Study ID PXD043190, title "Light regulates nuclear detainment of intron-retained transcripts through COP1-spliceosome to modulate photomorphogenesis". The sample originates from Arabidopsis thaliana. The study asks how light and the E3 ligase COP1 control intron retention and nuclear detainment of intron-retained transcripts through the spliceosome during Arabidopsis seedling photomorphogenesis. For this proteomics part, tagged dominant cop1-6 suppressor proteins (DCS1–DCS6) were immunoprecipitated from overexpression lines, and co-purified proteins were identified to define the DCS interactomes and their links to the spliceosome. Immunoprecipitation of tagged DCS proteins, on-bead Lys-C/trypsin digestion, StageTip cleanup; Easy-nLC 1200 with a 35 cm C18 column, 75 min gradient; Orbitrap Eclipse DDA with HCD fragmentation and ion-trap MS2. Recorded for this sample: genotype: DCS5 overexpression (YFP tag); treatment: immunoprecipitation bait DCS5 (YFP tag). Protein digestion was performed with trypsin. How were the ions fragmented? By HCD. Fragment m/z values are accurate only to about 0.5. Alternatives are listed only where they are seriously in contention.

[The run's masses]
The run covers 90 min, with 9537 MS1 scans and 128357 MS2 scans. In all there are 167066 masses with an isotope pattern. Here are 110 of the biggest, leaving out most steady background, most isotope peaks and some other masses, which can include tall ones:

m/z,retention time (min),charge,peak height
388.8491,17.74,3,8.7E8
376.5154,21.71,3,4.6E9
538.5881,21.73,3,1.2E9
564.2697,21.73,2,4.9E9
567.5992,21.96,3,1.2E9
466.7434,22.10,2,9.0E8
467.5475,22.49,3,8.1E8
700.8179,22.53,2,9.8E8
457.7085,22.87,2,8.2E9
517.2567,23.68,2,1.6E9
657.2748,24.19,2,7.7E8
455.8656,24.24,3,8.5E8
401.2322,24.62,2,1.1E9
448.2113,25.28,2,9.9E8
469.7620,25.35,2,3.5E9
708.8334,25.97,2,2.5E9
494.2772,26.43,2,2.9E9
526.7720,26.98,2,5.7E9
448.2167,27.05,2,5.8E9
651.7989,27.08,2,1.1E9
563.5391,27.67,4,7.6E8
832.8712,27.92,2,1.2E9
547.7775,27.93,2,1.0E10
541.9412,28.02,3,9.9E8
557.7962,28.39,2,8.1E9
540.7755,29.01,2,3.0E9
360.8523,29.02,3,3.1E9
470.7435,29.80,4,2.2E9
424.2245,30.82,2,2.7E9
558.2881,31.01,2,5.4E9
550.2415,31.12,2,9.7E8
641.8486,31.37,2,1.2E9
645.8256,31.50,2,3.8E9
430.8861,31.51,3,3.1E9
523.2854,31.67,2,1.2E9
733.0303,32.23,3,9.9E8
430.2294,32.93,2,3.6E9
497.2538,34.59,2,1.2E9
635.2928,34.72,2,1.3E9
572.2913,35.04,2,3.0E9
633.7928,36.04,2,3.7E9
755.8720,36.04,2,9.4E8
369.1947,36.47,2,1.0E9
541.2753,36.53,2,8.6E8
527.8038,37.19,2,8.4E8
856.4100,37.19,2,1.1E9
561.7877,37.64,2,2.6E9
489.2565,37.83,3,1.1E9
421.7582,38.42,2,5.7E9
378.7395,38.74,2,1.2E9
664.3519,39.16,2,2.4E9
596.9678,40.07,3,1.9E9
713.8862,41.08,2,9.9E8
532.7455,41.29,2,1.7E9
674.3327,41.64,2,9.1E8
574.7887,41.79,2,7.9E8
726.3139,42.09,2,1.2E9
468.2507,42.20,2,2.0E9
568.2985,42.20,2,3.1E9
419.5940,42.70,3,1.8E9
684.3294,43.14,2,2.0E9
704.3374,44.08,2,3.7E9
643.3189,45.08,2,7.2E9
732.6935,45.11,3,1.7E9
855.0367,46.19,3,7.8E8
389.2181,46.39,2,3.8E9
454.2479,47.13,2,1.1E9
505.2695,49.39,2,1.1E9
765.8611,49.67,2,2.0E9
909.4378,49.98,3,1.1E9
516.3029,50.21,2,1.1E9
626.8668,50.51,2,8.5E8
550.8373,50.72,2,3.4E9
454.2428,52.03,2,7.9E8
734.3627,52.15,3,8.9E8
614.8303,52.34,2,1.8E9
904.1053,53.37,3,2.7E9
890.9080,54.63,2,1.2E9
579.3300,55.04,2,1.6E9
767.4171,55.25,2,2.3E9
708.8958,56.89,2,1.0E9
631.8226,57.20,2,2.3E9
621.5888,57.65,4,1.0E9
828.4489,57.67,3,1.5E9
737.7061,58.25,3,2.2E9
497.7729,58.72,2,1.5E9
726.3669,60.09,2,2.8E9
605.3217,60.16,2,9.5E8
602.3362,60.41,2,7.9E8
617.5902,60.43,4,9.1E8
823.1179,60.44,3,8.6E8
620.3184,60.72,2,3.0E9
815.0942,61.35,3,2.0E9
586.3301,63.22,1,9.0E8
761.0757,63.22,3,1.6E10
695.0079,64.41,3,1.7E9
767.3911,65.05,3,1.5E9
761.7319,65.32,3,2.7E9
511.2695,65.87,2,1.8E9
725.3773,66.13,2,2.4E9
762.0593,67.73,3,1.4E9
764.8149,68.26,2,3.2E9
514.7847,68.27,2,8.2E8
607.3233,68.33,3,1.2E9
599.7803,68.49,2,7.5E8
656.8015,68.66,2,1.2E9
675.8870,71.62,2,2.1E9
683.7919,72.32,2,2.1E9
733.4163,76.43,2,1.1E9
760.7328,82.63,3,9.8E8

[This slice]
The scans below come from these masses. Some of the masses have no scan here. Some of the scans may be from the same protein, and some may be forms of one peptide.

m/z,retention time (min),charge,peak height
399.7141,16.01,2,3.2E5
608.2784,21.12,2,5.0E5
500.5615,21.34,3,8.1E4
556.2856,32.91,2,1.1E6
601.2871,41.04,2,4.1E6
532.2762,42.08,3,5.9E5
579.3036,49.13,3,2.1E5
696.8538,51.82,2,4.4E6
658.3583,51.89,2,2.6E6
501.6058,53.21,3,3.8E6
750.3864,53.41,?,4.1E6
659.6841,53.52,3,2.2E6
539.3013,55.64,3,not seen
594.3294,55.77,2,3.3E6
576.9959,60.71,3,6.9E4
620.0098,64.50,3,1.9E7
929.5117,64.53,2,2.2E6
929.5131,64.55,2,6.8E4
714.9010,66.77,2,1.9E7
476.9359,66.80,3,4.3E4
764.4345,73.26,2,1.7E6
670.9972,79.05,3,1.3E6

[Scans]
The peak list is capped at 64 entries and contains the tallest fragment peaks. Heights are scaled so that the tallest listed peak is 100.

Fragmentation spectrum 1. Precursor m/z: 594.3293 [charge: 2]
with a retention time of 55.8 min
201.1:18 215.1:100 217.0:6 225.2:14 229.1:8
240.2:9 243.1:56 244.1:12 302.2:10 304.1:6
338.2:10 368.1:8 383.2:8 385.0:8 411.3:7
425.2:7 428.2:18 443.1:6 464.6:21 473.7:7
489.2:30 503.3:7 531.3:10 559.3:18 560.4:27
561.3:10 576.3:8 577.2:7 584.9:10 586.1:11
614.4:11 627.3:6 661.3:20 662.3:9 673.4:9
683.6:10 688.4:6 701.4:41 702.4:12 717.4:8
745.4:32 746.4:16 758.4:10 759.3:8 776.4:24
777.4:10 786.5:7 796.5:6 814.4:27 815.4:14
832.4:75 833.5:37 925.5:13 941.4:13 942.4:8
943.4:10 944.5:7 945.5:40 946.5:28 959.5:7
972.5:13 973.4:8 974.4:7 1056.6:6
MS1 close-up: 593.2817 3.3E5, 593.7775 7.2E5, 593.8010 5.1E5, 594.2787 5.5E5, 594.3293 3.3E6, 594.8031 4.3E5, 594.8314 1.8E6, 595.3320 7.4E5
Proposed peptides:
#1 ELLSGEKEGLL, probability 90%
#2 EILSGEKEGLL, probability 10%
The sequence fits with Ile and with Leu.
Interpreted peaks under the best match: 215.1 a2, 243.1 b2, 302.2 y3, 338.2 b3-H2O, 425.2 b4-H2O, 443.1 b4, 559.3 y5, 688.4 y6, 745.4 y7, 746.4 y7+i, 814.4 y8-H2O, 832.4 y8, 833.5 y8+i, 925.5 b9-H2O, 943.4 b9, 944.5 b9+i, 945.5 y9, 946.5 y9+i, 1056.6 b10

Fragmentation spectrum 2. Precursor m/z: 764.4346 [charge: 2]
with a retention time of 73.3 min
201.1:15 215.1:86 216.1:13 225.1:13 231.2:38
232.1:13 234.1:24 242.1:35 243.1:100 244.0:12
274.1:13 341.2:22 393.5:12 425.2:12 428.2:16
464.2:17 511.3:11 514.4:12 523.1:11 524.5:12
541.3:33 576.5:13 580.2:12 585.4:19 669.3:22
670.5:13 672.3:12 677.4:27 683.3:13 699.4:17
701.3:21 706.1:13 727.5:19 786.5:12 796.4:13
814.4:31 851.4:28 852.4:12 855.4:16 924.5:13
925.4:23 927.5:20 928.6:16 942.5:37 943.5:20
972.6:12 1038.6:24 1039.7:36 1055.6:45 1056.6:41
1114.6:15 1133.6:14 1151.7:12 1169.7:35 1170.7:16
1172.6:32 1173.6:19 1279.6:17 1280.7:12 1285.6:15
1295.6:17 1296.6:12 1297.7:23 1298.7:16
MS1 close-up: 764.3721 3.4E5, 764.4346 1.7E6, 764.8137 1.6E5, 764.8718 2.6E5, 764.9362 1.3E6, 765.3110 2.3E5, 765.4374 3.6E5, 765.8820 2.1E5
Against scan 1, the neutral mass is about 340.21 Da heavier. Shared peaks include that scan's b2. Moved by the same mass: scan 1's y8 to 1172.6 (y11 here), y9 to 1285.6 (y12 here).
Proposed peptides:
#1 ELLSGEKEGLLQLV, probability 99%
Interpreted peaks: 215.1 a2, 225.1 b2-H2O, 231.2 y2, 243.1 b2, 341.2 y3-H2O, 425.2 b4-H2O, 585.4 y5, 706.1 b13²⁺, 925.4 b9-H2O, 1038.6 b10-H2O, 1151.7 b11-H2O, 1169.7 b11, 1170.7 b11+i, 1172.6 y11, 1173.6 y11+i, 1279.6 b12-H2O, 1285.6 y12, 1297.7 b12, 1298.7 b12+i

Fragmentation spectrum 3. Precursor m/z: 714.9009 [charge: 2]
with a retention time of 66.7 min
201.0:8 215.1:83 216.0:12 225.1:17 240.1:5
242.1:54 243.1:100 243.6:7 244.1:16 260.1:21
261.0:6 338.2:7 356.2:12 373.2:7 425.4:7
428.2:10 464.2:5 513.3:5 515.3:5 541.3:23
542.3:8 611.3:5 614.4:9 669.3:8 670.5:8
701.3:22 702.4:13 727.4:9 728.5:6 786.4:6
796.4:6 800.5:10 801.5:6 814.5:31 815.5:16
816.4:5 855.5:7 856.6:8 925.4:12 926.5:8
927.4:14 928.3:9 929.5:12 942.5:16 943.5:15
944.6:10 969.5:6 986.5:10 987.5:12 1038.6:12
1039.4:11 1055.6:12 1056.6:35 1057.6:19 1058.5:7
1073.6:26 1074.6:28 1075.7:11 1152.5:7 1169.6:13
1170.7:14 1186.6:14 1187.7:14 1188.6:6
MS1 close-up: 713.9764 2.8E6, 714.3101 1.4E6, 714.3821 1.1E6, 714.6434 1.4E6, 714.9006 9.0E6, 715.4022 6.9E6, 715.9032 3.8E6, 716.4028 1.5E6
Against scan 2, the neutral mass is about 99.07 Da lighter. The peaks in common include scan 2's b2 and b11. Shifted by that mass: that scan's y11 to 1073.6 (y10 here), y12 to 1186.6 (y11 here).
Proposed peptides:
#1 ELLSGEKEGLLQL, probability 90%
#2 EILSGEKEGLLQL, probability 10%
The sequence fits with Ile and with Leu.
Interpreted peaks under the best match: 215.1 a2, 225.1 b2-H2O, 242.1 y2-H2O, 243.1 b2, 260.1 y2, 338.2 b3-H2O, 356.2 b3, 373.2 y3, 611.3 b6-H2O, 800.5 y7, 801.5 y7+i, 925.4 b9-H2O, 929.5 y8, 943.5 b9, 944.6 b9+i, 969.5 y9-NH3, 986.5 y9, 1038.6 b10-H2O, 1055.6 y10-H2O, 1056.6 b10, 1057.6 b10+i, 1073.6 y10, 1152.5 b11-NH3, 1169.6 b11, 1186.6 y11

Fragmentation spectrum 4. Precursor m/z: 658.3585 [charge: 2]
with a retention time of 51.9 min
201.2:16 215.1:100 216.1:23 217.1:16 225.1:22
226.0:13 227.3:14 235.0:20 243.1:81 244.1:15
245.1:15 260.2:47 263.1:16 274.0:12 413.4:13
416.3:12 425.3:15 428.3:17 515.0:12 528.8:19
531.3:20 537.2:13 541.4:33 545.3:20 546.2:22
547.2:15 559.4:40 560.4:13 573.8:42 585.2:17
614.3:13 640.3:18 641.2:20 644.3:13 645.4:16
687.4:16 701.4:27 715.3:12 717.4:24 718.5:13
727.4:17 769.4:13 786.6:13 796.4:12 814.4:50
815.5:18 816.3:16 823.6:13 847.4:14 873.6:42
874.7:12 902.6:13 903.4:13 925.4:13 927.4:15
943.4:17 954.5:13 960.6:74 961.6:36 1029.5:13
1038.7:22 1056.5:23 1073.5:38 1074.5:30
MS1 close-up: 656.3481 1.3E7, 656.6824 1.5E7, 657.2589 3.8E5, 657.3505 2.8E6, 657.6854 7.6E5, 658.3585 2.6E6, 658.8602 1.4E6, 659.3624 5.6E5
Compared with scan 3, this peptide measures about 113.08 Da lighter. Shared peaks include that scan's b2, b9 and b10. Shifted by that mass: scan 3's y3 to 260.2 (y2 here), y7 to 687.4 (y6 here), y9 to 873.6 (y8 here), y10 to 960.6 (y9 here), y11 to 1073.5 (y10 here).
Proposed peptides:
#1 ELLSGEKEGLLQ, probability 90%
#2 EILSGEKEGLLQ, probability 10%
The sequence fits with Ile and with Leu.
Interpreted peaks under the best match: 215.1 a2, 225.1 b2-H2O, 243.1 b2, 260.2 y2, 425.3 b4-H2O, 559.4 y5, 560.4 y5+i, 687.4 y6, 873.6 y8, 874.7 y8+i, 925.4 b9-H2O, 943.4 b9, 960.6 y9, 961.6 y9+i, 1056.5 b10, 1073.5 y10, 1074.5 y10+i

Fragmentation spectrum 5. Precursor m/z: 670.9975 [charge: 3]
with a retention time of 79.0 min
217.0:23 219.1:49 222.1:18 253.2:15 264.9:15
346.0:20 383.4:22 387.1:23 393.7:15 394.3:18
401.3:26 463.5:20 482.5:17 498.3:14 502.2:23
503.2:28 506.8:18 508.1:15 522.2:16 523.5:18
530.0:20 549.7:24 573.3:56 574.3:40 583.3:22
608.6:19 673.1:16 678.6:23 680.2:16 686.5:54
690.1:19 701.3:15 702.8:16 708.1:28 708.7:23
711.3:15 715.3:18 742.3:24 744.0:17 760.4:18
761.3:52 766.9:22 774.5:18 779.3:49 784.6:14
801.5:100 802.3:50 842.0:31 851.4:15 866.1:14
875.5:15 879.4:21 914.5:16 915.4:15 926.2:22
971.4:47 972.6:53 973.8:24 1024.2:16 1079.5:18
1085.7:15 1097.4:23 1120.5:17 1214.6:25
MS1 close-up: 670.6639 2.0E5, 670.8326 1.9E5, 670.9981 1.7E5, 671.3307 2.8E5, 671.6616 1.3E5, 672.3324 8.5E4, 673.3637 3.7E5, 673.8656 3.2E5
Proposed peptides:
#1 M(ox)VGSDDSAFNGLDLATLIR, probability 99%
Interpreted peaks: 219.1 a2, 401.3 y3, 502.2 y4, 549.7 b11²⁺, 573.3 y5, 686.5 y6, 708.1 b7, 761.3 b8-H2O, 779.3 b8, 801.5 y7, 802.3 y7+i, 914.5 y8, 971.4 y9, 1085.7 y10, 1097.4 b11

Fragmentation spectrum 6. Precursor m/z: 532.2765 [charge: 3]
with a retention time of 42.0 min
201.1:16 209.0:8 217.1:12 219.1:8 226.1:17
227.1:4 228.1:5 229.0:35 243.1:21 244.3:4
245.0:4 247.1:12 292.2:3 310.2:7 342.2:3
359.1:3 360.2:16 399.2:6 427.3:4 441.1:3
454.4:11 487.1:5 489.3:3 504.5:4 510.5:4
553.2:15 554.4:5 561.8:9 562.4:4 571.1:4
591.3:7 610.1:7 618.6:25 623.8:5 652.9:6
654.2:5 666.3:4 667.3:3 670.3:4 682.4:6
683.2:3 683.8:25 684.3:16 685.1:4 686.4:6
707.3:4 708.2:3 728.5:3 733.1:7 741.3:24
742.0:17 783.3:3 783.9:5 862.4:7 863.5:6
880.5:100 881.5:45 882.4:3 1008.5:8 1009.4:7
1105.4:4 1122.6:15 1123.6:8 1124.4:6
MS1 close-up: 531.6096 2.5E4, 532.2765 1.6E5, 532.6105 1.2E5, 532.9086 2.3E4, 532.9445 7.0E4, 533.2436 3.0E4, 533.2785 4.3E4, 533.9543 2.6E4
Proposed peptides:
#1 LDMINKPTEVGSYK, probability 99%
Interpreted peaks: 201.1 a2, 229.0 b2, 292.2 y2-H2O, 310.2 y2, 360.2 b3, 454.4 y4, 561.8 y10²⁺, 618.6 y11²⁺, 682.4 y6, 683.8 y12²⁺, 741.3 y13²⁺, 862.4 y8-H2O, 880.5 y8, 881.5 y8+i, 1008.5 y9, 1122.6 y10

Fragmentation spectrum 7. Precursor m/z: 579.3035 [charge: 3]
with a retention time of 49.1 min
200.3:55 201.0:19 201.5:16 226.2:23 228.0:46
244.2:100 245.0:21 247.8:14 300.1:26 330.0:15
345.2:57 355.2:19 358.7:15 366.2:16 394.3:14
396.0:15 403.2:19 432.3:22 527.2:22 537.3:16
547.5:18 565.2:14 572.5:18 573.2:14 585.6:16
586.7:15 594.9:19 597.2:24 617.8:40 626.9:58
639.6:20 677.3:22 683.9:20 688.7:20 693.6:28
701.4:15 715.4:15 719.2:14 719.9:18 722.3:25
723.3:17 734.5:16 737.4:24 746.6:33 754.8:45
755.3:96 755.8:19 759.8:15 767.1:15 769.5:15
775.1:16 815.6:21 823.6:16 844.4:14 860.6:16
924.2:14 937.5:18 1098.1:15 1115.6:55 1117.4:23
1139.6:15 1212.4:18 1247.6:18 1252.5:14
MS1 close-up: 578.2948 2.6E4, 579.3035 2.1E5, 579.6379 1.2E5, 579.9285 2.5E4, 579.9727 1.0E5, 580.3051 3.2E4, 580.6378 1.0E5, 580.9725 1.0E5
Proposed peptides:
#1 NLAGQHSDVLENLTPK, probability 99%
Interpreted peaks: 200.3 a2, 226.2 y2-H2O, 228.0 b2, 244.2 y2, 345.2 y3, 403.2 b8-H2O²⁺, 572.5 y5, 617.8 y11-H2O²⁺, 626.9 y11²⁺, 701.4 y6, 719.2 y13²⁺, 755.3 y14²⁺, 1115.6 y10, 1252.5 y11

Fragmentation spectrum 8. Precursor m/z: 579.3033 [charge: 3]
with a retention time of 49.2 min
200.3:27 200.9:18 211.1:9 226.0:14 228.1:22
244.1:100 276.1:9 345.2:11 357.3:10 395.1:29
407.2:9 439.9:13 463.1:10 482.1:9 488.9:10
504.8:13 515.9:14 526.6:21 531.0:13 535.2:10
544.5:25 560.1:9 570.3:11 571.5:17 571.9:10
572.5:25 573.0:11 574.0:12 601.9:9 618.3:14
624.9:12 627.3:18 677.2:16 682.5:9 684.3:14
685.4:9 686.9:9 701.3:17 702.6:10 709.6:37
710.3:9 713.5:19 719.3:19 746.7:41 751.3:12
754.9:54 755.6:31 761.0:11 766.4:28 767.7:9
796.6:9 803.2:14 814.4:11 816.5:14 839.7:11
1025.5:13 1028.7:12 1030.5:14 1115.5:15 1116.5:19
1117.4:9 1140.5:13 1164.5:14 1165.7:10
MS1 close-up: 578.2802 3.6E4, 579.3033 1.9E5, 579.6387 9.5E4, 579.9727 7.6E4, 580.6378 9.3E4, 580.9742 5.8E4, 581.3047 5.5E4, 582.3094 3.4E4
Same precursor as scan 7 and at about the same time. Recurring here: that scan's b2, y2, y3, y6, y10, y11²⁺, y13²⁺ and y14²⁺.
Proposed peptides:
#1 NLAGQHSDVLENLTPK, probability 99%
Interpreted peaks: 211.1 b2-NH3, 228.1 b2, 244.1 y2, 345.2 y3, 627.3 y11²⁺, 684.3 y6-NH3, 701.3 y6, 719.3 y13²⁺, 746.7 b14²⁺, 754.9 y14²⁺, 814.4 y7, 1115.5 y10, 1164.5 b11, 1165.7 b11+i

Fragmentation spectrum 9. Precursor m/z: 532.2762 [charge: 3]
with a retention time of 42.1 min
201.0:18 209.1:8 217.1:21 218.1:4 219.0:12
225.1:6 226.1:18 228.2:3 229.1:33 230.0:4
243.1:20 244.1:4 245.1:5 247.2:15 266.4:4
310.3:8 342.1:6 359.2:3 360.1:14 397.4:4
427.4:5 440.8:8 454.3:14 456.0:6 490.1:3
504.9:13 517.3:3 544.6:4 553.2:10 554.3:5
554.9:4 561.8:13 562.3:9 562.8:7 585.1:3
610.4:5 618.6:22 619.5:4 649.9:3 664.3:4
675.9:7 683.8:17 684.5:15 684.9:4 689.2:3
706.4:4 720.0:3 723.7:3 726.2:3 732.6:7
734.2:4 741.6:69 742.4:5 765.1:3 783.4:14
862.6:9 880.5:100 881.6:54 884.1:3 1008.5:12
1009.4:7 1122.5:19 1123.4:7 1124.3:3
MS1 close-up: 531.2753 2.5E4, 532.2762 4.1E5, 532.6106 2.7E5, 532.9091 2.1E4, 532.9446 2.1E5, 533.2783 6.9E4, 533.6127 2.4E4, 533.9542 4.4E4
Same precursor as scan 6 and at about the same time. The peaks in common include that scan's y4, y8, y9, y10, y10²⁺, y11²⁺, y12²⁺ and y13²⁺.
Proposed peptides:
#1 LDMINKPTEVGSYK, probability 99%
Interpreted peaks: 201.0 a2, 229.1 b2, 310.3 y2, 360.1 b3, 397.4 y3, 440.8 y8²⁺, 454.3 y4, 504.9 y9²⁺, 553.2 y5, 554.3 y5+i, 561.8 y10²⁺, 618.6 y11²⁺, 664.3 y6-H2O, 683.8 y12²⁺, 741.6 y13²⁺, 783.4 y7, 880.5 y8, 881.6 y8+i, 1008.5 y9, 1009.4 y9+i, 1122.5 y10, 1123.4 y10+i

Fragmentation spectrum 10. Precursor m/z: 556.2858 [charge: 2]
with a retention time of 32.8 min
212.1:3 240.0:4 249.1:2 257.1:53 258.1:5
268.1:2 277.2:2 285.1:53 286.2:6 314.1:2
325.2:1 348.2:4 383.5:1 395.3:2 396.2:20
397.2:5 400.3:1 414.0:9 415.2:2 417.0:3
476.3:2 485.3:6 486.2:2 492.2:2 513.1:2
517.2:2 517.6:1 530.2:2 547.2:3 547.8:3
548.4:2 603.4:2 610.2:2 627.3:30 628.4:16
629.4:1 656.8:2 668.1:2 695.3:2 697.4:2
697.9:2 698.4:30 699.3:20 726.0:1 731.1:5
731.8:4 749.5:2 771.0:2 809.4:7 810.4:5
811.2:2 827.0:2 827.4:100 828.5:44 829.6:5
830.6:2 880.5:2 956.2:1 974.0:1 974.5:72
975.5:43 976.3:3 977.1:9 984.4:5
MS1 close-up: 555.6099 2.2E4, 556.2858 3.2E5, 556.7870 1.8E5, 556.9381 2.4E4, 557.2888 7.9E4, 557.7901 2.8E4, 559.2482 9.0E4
Proposed peptides:
#1 HFEAPINAGR, probability 99%
Interpreted peaks: 257.1 a2, 285.1 b2, 314.1 y6²⁺, 348.2 b6²⁺, 396.2 b3-H2O, 414.0 b3, 415.2 b3+i, 485.3 b4, 486.2 b4+i, 530.2 y5, 547.2 precursor-H2O²⁺, 610.2 y6-NH3, 627.3 y6, 628.4 y6+i, 698.4 y7, 827.4 y8, 828.5 y8+i, 974.5 y9, 975.5 y9+i

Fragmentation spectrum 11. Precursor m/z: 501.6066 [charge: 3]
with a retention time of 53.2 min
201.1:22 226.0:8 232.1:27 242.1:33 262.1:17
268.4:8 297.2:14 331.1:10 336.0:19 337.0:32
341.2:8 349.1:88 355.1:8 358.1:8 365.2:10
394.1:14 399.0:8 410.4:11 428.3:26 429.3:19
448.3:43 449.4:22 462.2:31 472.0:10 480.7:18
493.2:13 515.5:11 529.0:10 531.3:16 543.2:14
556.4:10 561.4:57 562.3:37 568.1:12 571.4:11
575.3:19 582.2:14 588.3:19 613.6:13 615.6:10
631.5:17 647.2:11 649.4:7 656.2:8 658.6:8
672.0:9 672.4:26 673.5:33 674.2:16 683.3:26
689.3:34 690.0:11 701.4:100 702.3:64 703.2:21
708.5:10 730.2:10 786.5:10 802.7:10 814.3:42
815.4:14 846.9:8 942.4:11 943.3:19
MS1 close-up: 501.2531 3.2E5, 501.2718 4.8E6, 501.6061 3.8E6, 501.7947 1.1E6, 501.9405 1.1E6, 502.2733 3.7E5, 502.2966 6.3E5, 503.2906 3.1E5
Proposed peptides:
#1 SGEKEGLLQLVSDK, probability 99%
Interpreted peaks: 262.1 y2, 349.1 y3, 448.3 y4, 472.0 b9²⁺, 531.3 b5, 561.4 y5, 588.3 b6, 615.6 y11²⁺, 672.4 y6-NH3, 683.3 b7-H2O, 689.3 y6, 701.4 b7, 708.5 y13²⁺, 814.3 b8, 815.4 b8+i, 942.4 b9

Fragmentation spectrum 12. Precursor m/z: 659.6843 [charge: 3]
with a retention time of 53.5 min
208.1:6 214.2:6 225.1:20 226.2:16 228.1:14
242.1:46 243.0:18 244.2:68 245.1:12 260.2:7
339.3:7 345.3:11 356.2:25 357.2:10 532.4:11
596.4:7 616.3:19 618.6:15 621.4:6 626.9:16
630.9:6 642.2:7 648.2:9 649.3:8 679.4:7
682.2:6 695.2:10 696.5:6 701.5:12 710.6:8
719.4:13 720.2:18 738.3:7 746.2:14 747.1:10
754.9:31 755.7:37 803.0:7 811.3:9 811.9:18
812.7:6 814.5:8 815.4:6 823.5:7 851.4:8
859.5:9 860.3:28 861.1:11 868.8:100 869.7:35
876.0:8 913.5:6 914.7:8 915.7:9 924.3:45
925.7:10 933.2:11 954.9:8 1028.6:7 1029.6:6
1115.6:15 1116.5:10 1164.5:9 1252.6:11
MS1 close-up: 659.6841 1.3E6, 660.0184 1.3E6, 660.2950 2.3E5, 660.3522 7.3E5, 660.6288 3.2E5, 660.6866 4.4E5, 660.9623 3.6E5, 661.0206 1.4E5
Against scan 7, the neutral mass is about 241.14 Da heavier. Recurring here: that scan's y2, y3, y6, y10, y11, y11²⁺, y13²⁺ and y14²⁺.
Proposed peptides:
#1 LQNLAGQHSDVLENLTPK, probability 99%
Interpreted peaks: 214.2 a2, 225.1 b2-NH3, 242.1 b2, 244.2 y2, 345.3 y3, 356.2 b3, 626.9 y11²⁺, 701.5 y6, 719.4 y13²⁺, 754.9 y14²⁺, 811.9 y15²⁺, 814.5 y7, 868.8 y16²⁺, 913.5 y8, 1028.6 y9, 1115.6 y10, 1116.5 y10+i, 1252.6 y11

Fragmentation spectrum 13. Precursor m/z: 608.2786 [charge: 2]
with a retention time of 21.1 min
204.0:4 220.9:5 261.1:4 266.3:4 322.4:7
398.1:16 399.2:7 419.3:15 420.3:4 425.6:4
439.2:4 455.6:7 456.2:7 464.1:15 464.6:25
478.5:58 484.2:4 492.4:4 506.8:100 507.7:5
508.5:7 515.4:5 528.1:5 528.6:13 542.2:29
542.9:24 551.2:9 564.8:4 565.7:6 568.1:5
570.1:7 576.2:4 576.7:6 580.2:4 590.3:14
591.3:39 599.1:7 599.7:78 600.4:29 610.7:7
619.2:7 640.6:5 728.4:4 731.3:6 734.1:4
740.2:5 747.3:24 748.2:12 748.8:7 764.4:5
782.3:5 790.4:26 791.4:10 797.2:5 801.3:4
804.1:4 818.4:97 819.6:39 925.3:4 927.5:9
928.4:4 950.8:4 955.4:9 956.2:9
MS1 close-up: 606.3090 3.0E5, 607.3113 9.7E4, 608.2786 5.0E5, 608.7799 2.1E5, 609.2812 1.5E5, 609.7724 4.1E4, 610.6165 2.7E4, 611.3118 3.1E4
Proposed peptides:
#1 RFDAEQAHGAN, probability 99%
Interpreted peaks: 204.0 y2, 261.1 y3, 398.1 y4, 419.3 b3, 420.3 b3+i, 478.5 b8²⁺, 506.8 b9²⁺, 542.2 b10²⁺, 580.2 y6-NH3, 591.3 a5, 599.7 precursor-H2O²⁺, 619.2 b5, 747.3 b6, 748.2 b6+i, 797.2 y8, 801.3 b7-NH3, 818.4 b7, 819.6 b7+i, 955.4 b8

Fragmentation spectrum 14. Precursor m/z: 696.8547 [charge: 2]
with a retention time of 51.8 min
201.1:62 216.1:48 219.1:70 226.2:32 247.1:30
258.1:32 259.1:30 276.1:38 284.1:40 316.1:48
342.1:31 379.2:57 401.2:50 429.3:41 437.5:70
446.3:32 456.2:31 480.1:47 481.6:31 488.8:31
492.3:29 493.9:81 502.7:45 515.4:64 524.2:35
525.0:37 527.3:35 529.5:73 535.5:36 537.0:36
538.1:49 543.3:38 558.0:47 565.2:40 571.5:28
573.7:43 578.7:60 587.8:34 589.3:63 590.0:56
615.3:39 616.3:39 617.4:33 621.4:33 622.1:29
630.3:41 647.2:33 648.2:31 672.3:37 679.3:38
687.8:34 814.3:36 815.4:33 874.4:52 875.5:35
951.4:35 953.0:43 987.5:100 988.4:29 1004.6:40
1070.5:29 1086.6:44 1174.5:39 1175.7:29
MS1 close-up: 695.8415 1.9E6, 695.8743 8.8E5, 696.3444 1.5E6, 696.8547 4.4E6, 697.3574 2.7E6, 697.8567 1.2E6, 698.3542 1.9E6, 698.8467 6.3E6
Proposed peptides:
#1 QM(ox)GLSDKDIVALS, probability 99%
Interpreted peaks: 219.1 y2, 258.1 b2-H2O, 276.1 b2, 446.3 b4, 617.4 y6, 687.8 precursor-H2O²⁺, 1004.6 b9, 1174.5 b11, 1175.7 b11+i

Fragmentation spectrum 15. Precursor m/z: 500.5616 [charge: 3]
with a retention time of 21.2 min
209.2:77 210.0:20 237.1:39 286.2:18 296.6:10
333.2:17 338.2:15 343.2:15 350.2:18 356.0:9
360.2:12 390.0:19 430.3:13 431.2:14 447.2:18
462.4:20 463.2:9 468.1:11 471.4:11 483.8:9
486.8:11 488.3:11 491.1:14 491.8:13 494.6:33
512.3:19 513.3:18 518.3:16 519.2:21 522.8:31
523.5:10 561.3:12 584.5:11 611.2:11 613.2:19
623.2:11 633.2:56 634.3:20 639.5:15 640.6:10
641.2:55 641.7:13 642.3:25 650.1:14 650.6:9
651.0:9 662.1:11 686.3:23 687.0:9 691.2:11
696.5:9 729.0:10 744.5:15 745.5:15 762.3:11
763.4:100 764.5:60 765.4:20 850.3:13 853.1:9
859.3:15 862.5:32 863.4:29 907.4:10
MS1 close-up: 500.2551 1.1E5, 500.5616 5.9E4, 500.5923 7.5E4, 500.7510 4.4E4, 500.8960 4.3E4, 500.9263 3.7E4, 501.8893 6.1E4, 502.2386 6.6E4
Proposed peptides:
#1 REPEEPEDASQGR, probability 99%
Interpreted peaks: 286.2 b2, 360.2 y3, 430.3 y8²⁺, 447.2 y4, 491.8 b8²⁺, 512.3 b4, 518.3 y5 or b9-H2O²⁺, 633.2 y6, 634.3 y6+i, 641.2 b5, 762.3 y7, 859.3 y8

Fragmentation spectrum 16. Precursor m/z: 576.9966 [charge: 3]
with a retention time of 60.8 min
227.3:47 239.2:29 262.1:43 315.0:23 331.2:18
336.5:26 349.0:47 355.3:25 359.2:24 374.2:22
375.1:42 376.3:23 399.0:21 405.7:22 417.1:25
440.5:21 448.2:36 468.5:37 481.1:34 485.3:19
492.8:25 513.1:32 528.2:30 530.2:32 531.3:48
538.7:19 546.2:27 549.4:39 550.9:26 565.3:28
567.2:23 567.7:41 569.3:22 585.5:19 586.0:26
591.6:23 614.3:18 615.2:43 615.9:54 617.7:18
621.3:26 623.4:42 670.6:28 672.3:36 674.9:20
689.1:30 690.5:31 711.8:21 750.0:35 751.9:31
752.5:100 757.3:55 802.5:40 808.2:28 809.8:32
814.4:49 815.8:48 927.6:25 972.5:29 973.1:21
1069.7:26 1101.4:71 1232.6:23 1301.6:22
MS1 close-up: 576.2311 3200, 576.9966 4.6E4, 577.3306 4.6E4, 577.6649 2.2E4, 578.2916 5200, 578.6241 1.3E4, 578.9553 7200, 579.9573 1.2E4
Against scan 11, the neutral mass is about 226.17 Da heavier. The peaks in common include that scan's y2, y3, y4, y6 and y11²⁺. Moved by the same mass: scan 11's b5 to 757.3 (b7 here), b6 to 814.4 (b8 here), b7 to 927.6 (b9 here).
Proposed peptides:
#1 LLSGEKEGLLQLVSDK, probability 99%
Interpreted peaks: 227.3 b2, 262.1 y2, 315.0 b6²⁺, 331.2 y3-H2O, 349.0 y3, 448.2 y4, 615.2 y11²⁺, 689.1 y6, 751.9 y14²⁺, 757.3 b7, 802.5 y7, 808.2 y15²⁺, 814.4 b8, 927.6 b9, 972.5 y9, 1101.4 y10

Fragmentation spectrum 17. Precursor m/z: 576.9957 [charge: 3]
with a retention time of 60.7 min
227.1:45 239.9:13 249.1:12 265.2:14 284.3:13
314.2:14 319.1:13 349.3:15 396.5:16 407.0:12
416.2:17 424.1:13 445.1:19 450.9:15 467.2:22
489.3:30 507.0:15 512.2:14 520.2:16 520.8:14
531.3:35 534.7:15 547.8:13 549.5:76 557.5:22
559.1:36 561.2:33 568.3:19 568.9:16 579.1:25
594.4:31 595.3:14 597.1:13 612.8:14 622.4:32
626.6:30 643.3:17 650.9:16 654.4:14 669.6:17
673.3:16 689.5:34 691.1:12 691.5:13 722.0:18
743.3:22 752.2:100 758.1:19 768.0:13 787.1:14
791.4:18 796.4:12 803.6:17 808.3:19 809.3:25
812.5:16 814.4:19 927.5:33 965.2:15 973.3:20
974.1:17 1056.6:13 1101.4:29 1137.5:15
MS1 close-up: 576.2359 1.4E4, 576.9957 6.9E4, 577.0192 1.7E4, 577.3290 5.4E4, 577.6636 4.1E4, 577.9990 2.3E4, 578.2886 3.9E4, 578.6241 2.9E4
Same precursor as scan 16 and at about the same time. The peaks in common include scan 16's b2, b8, b9, y3, y6, y10, y14²⁺ and y15²⁺.
Proposed peptides:
#1 LLSGEKEGLLQLVSDK, probability 99%
Interpreted peaks: 227.1 b2, 314.2 b3, 349.3 y3, 520.8 b10²⁺, 561.2 y5, 689.5 y6, 691.1 b13²⁺, 752.2 y14²⁺, 808.3 y15²⁺, 814.4 b8, 927.5 b9, 1101.4 y10

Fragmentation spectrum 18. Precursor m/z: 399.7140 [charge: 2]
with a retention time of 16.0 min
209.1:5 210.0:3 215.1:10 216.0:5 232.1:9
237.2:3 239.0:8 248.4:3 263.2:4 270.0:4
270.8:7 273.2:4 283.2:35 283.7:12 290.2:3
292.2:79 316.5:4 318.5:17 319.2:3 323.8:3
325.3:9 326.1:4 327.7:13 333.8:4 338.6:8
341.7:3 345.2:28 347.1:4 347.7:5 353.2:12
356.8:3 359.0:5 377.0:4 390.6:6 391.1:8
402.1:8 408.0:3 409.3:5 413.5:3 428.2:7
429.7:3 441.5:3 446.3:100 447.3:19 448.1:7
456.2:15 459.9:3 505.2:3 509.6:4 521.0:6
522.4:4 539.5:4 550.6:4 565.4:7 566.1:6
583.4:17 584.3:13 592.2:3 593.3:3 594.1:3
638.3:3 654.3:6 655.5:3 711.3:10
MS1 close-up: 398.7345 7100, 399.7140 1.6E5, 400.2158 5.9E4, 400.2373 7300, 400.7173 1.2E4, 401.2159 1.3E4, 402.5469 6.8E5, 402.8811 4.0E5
Proposed peptides:
#1 SGAHTLGR, probability 99%
Interpreted peaks: 215.1 y2-NH3, 232.1 y2, 283.2 y5-H2O²⁺, 292.2 y5²⁺, 327.7 y6²⁺, 345.2 y3, 353.2 b4, 446.3 y4, 447.3 y4+i, 565.4 y5-H2O, 583.4 y5, 654.3 y6, 711.3 y7

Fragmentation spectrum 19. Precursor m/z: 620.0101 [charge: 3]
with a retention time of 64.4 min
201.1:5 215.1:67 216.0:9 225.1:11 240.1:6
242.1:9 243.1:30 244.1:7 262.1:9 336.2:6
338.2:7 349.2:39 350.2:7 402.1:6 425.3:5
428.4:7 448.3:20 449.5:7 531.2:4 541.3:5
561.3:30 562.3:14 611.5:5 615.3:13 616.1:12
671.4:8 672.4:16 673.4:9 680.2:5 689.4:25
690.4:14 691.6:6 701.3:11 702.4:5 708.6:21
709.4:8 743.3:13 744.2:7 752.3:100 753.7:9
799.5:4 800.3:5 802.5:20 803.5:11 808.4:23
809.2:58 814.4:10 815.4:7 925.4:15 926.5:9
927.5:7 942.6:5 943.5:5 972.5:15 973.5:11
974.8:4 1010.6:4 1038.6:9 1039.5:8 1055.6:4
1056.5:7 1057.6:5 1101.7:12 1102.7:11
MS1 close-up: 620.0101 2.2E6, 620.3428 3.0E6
Compared with scan 16, this peptide measures about 129.04 Da heavier. The peaks in common include that scan's y4, y6, y7, y9, y10, y11²⁺, y14²⁺ and y15²⁺. Shifted by that mass: that scan's b9 to 1056.5 (b10 here).
Proposed peptides:
#1 ELLSGEKEGLLQLVSDK, probability 99%
Interpreted peaks: 215.1 a2, 243.1 b2, 262.1 y2, 338.2 b3-H2O, 349.2 y3, 350.2 y3+i, 425.3 b4-H2O, 448.3 y4, 561.3 y5, 562.3 y5+i, 615.3 y11²⁺, 672.4 y6-NH3, 680.2 y12²⁺, 689.4 y6, 690.4 y6+i, 708.6 y13²⁺, 752.3 y14²⁺, 802.5 y7, 803.5 y7+i, 808.4 y15²⁺, 972.5 y9, 973.5 y9+i, 1038.6 b10-H2O, 1056.5 b10, 1057.6 b10+i, 1101.7 y10

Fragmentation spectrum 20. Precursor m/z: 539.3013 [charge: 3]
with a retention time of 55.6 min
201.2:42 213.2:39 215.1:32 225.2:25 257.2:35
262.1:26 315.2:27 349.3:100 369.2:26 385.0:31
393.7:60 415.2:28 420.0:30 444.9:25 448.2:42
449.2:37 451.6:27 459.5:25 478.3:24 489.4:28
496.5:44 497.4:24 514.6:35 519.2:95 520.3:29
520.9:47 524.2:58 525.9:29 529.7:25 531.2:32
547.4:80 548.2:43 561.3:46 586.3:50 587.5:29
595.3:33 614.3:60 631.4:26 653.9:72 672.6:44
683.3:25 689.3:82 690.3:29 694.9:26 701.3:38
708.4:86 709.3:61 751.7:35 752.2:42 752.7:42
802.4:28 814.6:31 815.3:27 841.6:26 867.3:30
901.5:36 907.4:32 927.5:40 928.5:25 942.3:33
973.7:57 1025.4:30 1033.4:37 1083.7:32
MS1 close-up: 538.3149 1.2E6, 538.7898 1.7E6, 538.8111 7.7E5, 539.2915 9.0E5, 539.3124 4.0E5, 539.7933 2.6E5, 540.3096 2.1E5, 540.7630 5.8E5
Relative to scan 17, the neutral mass is about 113.08 Da lighter. Recurring here: that scan's y3, y5, y6 and y14²⁺. Shifted by that mass: that scan's b3 to 201.2 (b2 here), b8 to 701.3 (b7 here).
Proposed peptides:
#1 LSGEKEGLLQLVSDK, probability 99%
Interpreted peaks: 201.2 b2, 262.1 y2, 349.3 y3, 369.2 b4-H2O, 448.2 y4, 478.3 y9-NH3²⁺ or y9-H2O²⁺, 561.3 y5, 689.3 y6, 690.3 y6+i, 701.3 b7, 708.4 y13²⁺, 752.2 y14²⁺, 802.4 y7, 927.5 b9, 928.5 b9+i

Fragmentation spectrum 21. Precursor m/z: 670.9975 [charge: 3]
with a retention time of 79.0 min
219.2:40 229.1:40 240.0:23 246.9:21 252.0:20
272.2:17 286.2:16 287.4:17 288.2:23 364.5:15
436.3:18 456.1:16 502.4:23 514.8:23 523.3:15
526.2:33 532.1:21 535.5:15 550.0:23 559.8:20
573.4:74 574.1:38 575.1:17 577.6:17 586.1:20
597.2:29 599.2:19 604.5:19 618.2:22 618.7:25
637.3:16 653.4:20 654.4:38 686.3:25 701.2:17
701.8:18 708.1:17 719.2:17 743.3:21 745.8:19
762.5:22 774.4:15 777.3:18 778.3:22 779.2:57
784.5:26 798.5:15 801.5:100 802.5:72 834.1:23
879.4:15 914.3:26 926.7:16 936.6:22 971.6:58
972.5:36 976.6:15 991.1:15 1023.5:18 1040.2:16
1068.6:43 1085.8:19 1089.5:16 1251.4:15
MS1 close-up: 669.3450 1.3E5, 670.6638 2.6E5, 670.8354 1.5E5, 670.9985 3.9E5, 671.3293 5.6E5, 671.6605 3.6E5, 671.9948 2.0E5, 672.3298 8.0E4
Same precursor as scan 5 and at about the same time. Shared peaks include scan 5's b7, b8, y4, y5, y6, y7 and y9.
Proposed peptides:
#1 M(ox)VGSDDSAFNGLDLATLIR, probability 99%
Interpreted peaks: 219.2 a2, 229.1 b2-H2O, 246.9 b2, 287.4 y5²⁺, 288.2 y2, 502.4 y4, 573.4 y5, 654.4 b13-H2O²⁺, 686.3 y6, 708.1 b7, 779.2 b8, 784.5 y7-NH3, 801.5 y7, 971.6 y9, 972.5 y9+i, 1040.2 b10

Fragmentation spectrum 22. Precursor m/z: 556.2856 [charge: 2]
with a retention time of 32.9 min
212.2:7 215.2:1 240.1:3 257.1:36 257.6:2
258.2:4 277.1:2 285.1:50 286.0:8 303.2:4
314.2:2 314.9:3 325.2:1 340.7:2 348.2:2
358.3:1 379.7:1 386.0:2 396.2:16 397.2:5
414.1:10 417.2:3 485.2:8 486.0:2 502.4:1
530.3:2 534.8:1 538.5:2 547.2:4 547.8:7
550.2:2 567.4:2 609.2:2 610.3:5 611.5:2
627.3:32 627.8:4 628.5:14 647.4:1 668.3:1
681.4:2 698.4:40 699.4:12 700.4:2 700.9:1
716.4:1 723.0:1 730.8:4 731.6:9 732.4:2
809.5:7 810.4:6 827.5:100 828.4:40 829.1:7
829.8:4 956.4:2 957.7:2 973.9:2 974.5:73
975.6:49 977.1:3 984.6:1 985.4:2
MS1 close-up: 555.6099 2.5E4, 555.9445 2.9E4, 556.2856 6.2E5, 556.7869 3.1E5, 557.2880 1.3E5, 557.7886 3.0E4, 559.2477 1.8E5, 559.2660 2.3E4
Same precursor as scan 10 and at about the same time. The peaks in common include scan 10's b2, b3, b4, y6, y7, y8 and y9.
Proposed peptides:
#1 HFEAPINAGR, probability 99%
Interpreted peaks: 257.1 a2, 285.1 b2, 303.2 y3, 396.2 b3-H2O, 397.2 b3-H2O+i, 414.1 b3, 417.2 y4, 485.2 b4, 486.0 b4+i, 610.3 y6-NH3, 611.5 y6-NH3+i, 627.3 y6, 681.4 y7-NH3, 698.4 y7, 699.4 y7+i, 827.5 y8, 828.4 y8+i, 974.5 y9, 975.6 y9+i

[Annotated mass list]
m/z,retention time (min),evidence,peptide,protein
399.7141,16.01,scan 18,SGAHTLGR,APX1 (or a close relative)
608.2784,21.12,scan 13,RFDAEQAHGAN,APX1
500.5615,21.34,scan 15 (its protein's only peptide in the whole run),REPEEPEDASQGR,CYP71 (rests on one peptide)
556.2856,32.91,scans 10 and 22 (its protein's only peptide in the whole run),HFEAPINAGR,hypothetical protein (A0A7G2EEM9) (rests on one peptide)
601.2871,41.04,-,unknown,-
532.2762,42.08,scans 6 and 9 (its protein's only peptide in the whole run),LDMINKPTEVGSYK,CYP71B5 (rests on one peptide)
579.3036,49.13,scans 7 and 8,NLAGQHSDVLENLTPK,NAP1;3
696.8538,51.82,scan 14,QM(ox)GLSDKDIVALS,APX1
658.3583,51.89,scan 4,ELLSGEKEGLLQ,APX1 (or a close relative)
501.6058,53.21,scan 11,SGEKEGLLQLVSDK,APX1
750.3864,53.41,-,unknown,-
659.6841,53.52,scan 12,LQNLAGQHSDVLENLTPK,NAP1;3
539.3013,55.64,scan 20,LSGEKEGLLQLVSDK,APX1
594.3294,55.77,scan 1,ELLSGEKEGLL,APX1 (or a close relative)
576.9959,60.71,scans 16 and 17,LLSGEKEGLLQLVSDK,APX1
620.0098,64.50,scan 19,ELLSGEKEGLLQLVSDK,APX1
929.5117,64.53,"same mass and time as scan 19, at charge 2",ELLSGEKEGLLQLVSDK,APX1
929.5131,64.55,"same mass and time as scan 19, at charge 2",ELLSGEKEGLLQLVSDK,APX1
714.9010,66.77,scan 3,ELLSGEKEGLLQL,APX1 (or a close relative)
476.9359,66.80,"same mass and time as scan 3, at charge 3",ELLSGEKEGLLQL,APX1 (or a close relative)
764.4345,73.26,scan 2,ELLSGEKEGLLQLV,APX1
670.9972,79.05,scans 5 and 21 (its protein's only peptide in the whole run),M(ox)VGSDDSAFNGLDLATLIR,Uncharacterized protein (Q9LT18) (rests on one peptide)

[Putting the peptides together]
- Scans 1, 2, 3, 4, 11, 13, 14, 16, 17, 18, 19 and 20: 11 peptides of L-ascorbate peroxidase 1, cytosolic (APX1, Q05431). These scans cover residues 61-71, 148-167 and 193-209 of its 250 residues. 4 of the peptides could also come from a close relative.
- Scans 7, 8 and 12: 2 peptides of Nucleosome assembly protein 1;3 (NAP1;3, Q94K07). These scans cover residues 33-50 of its 374 residues.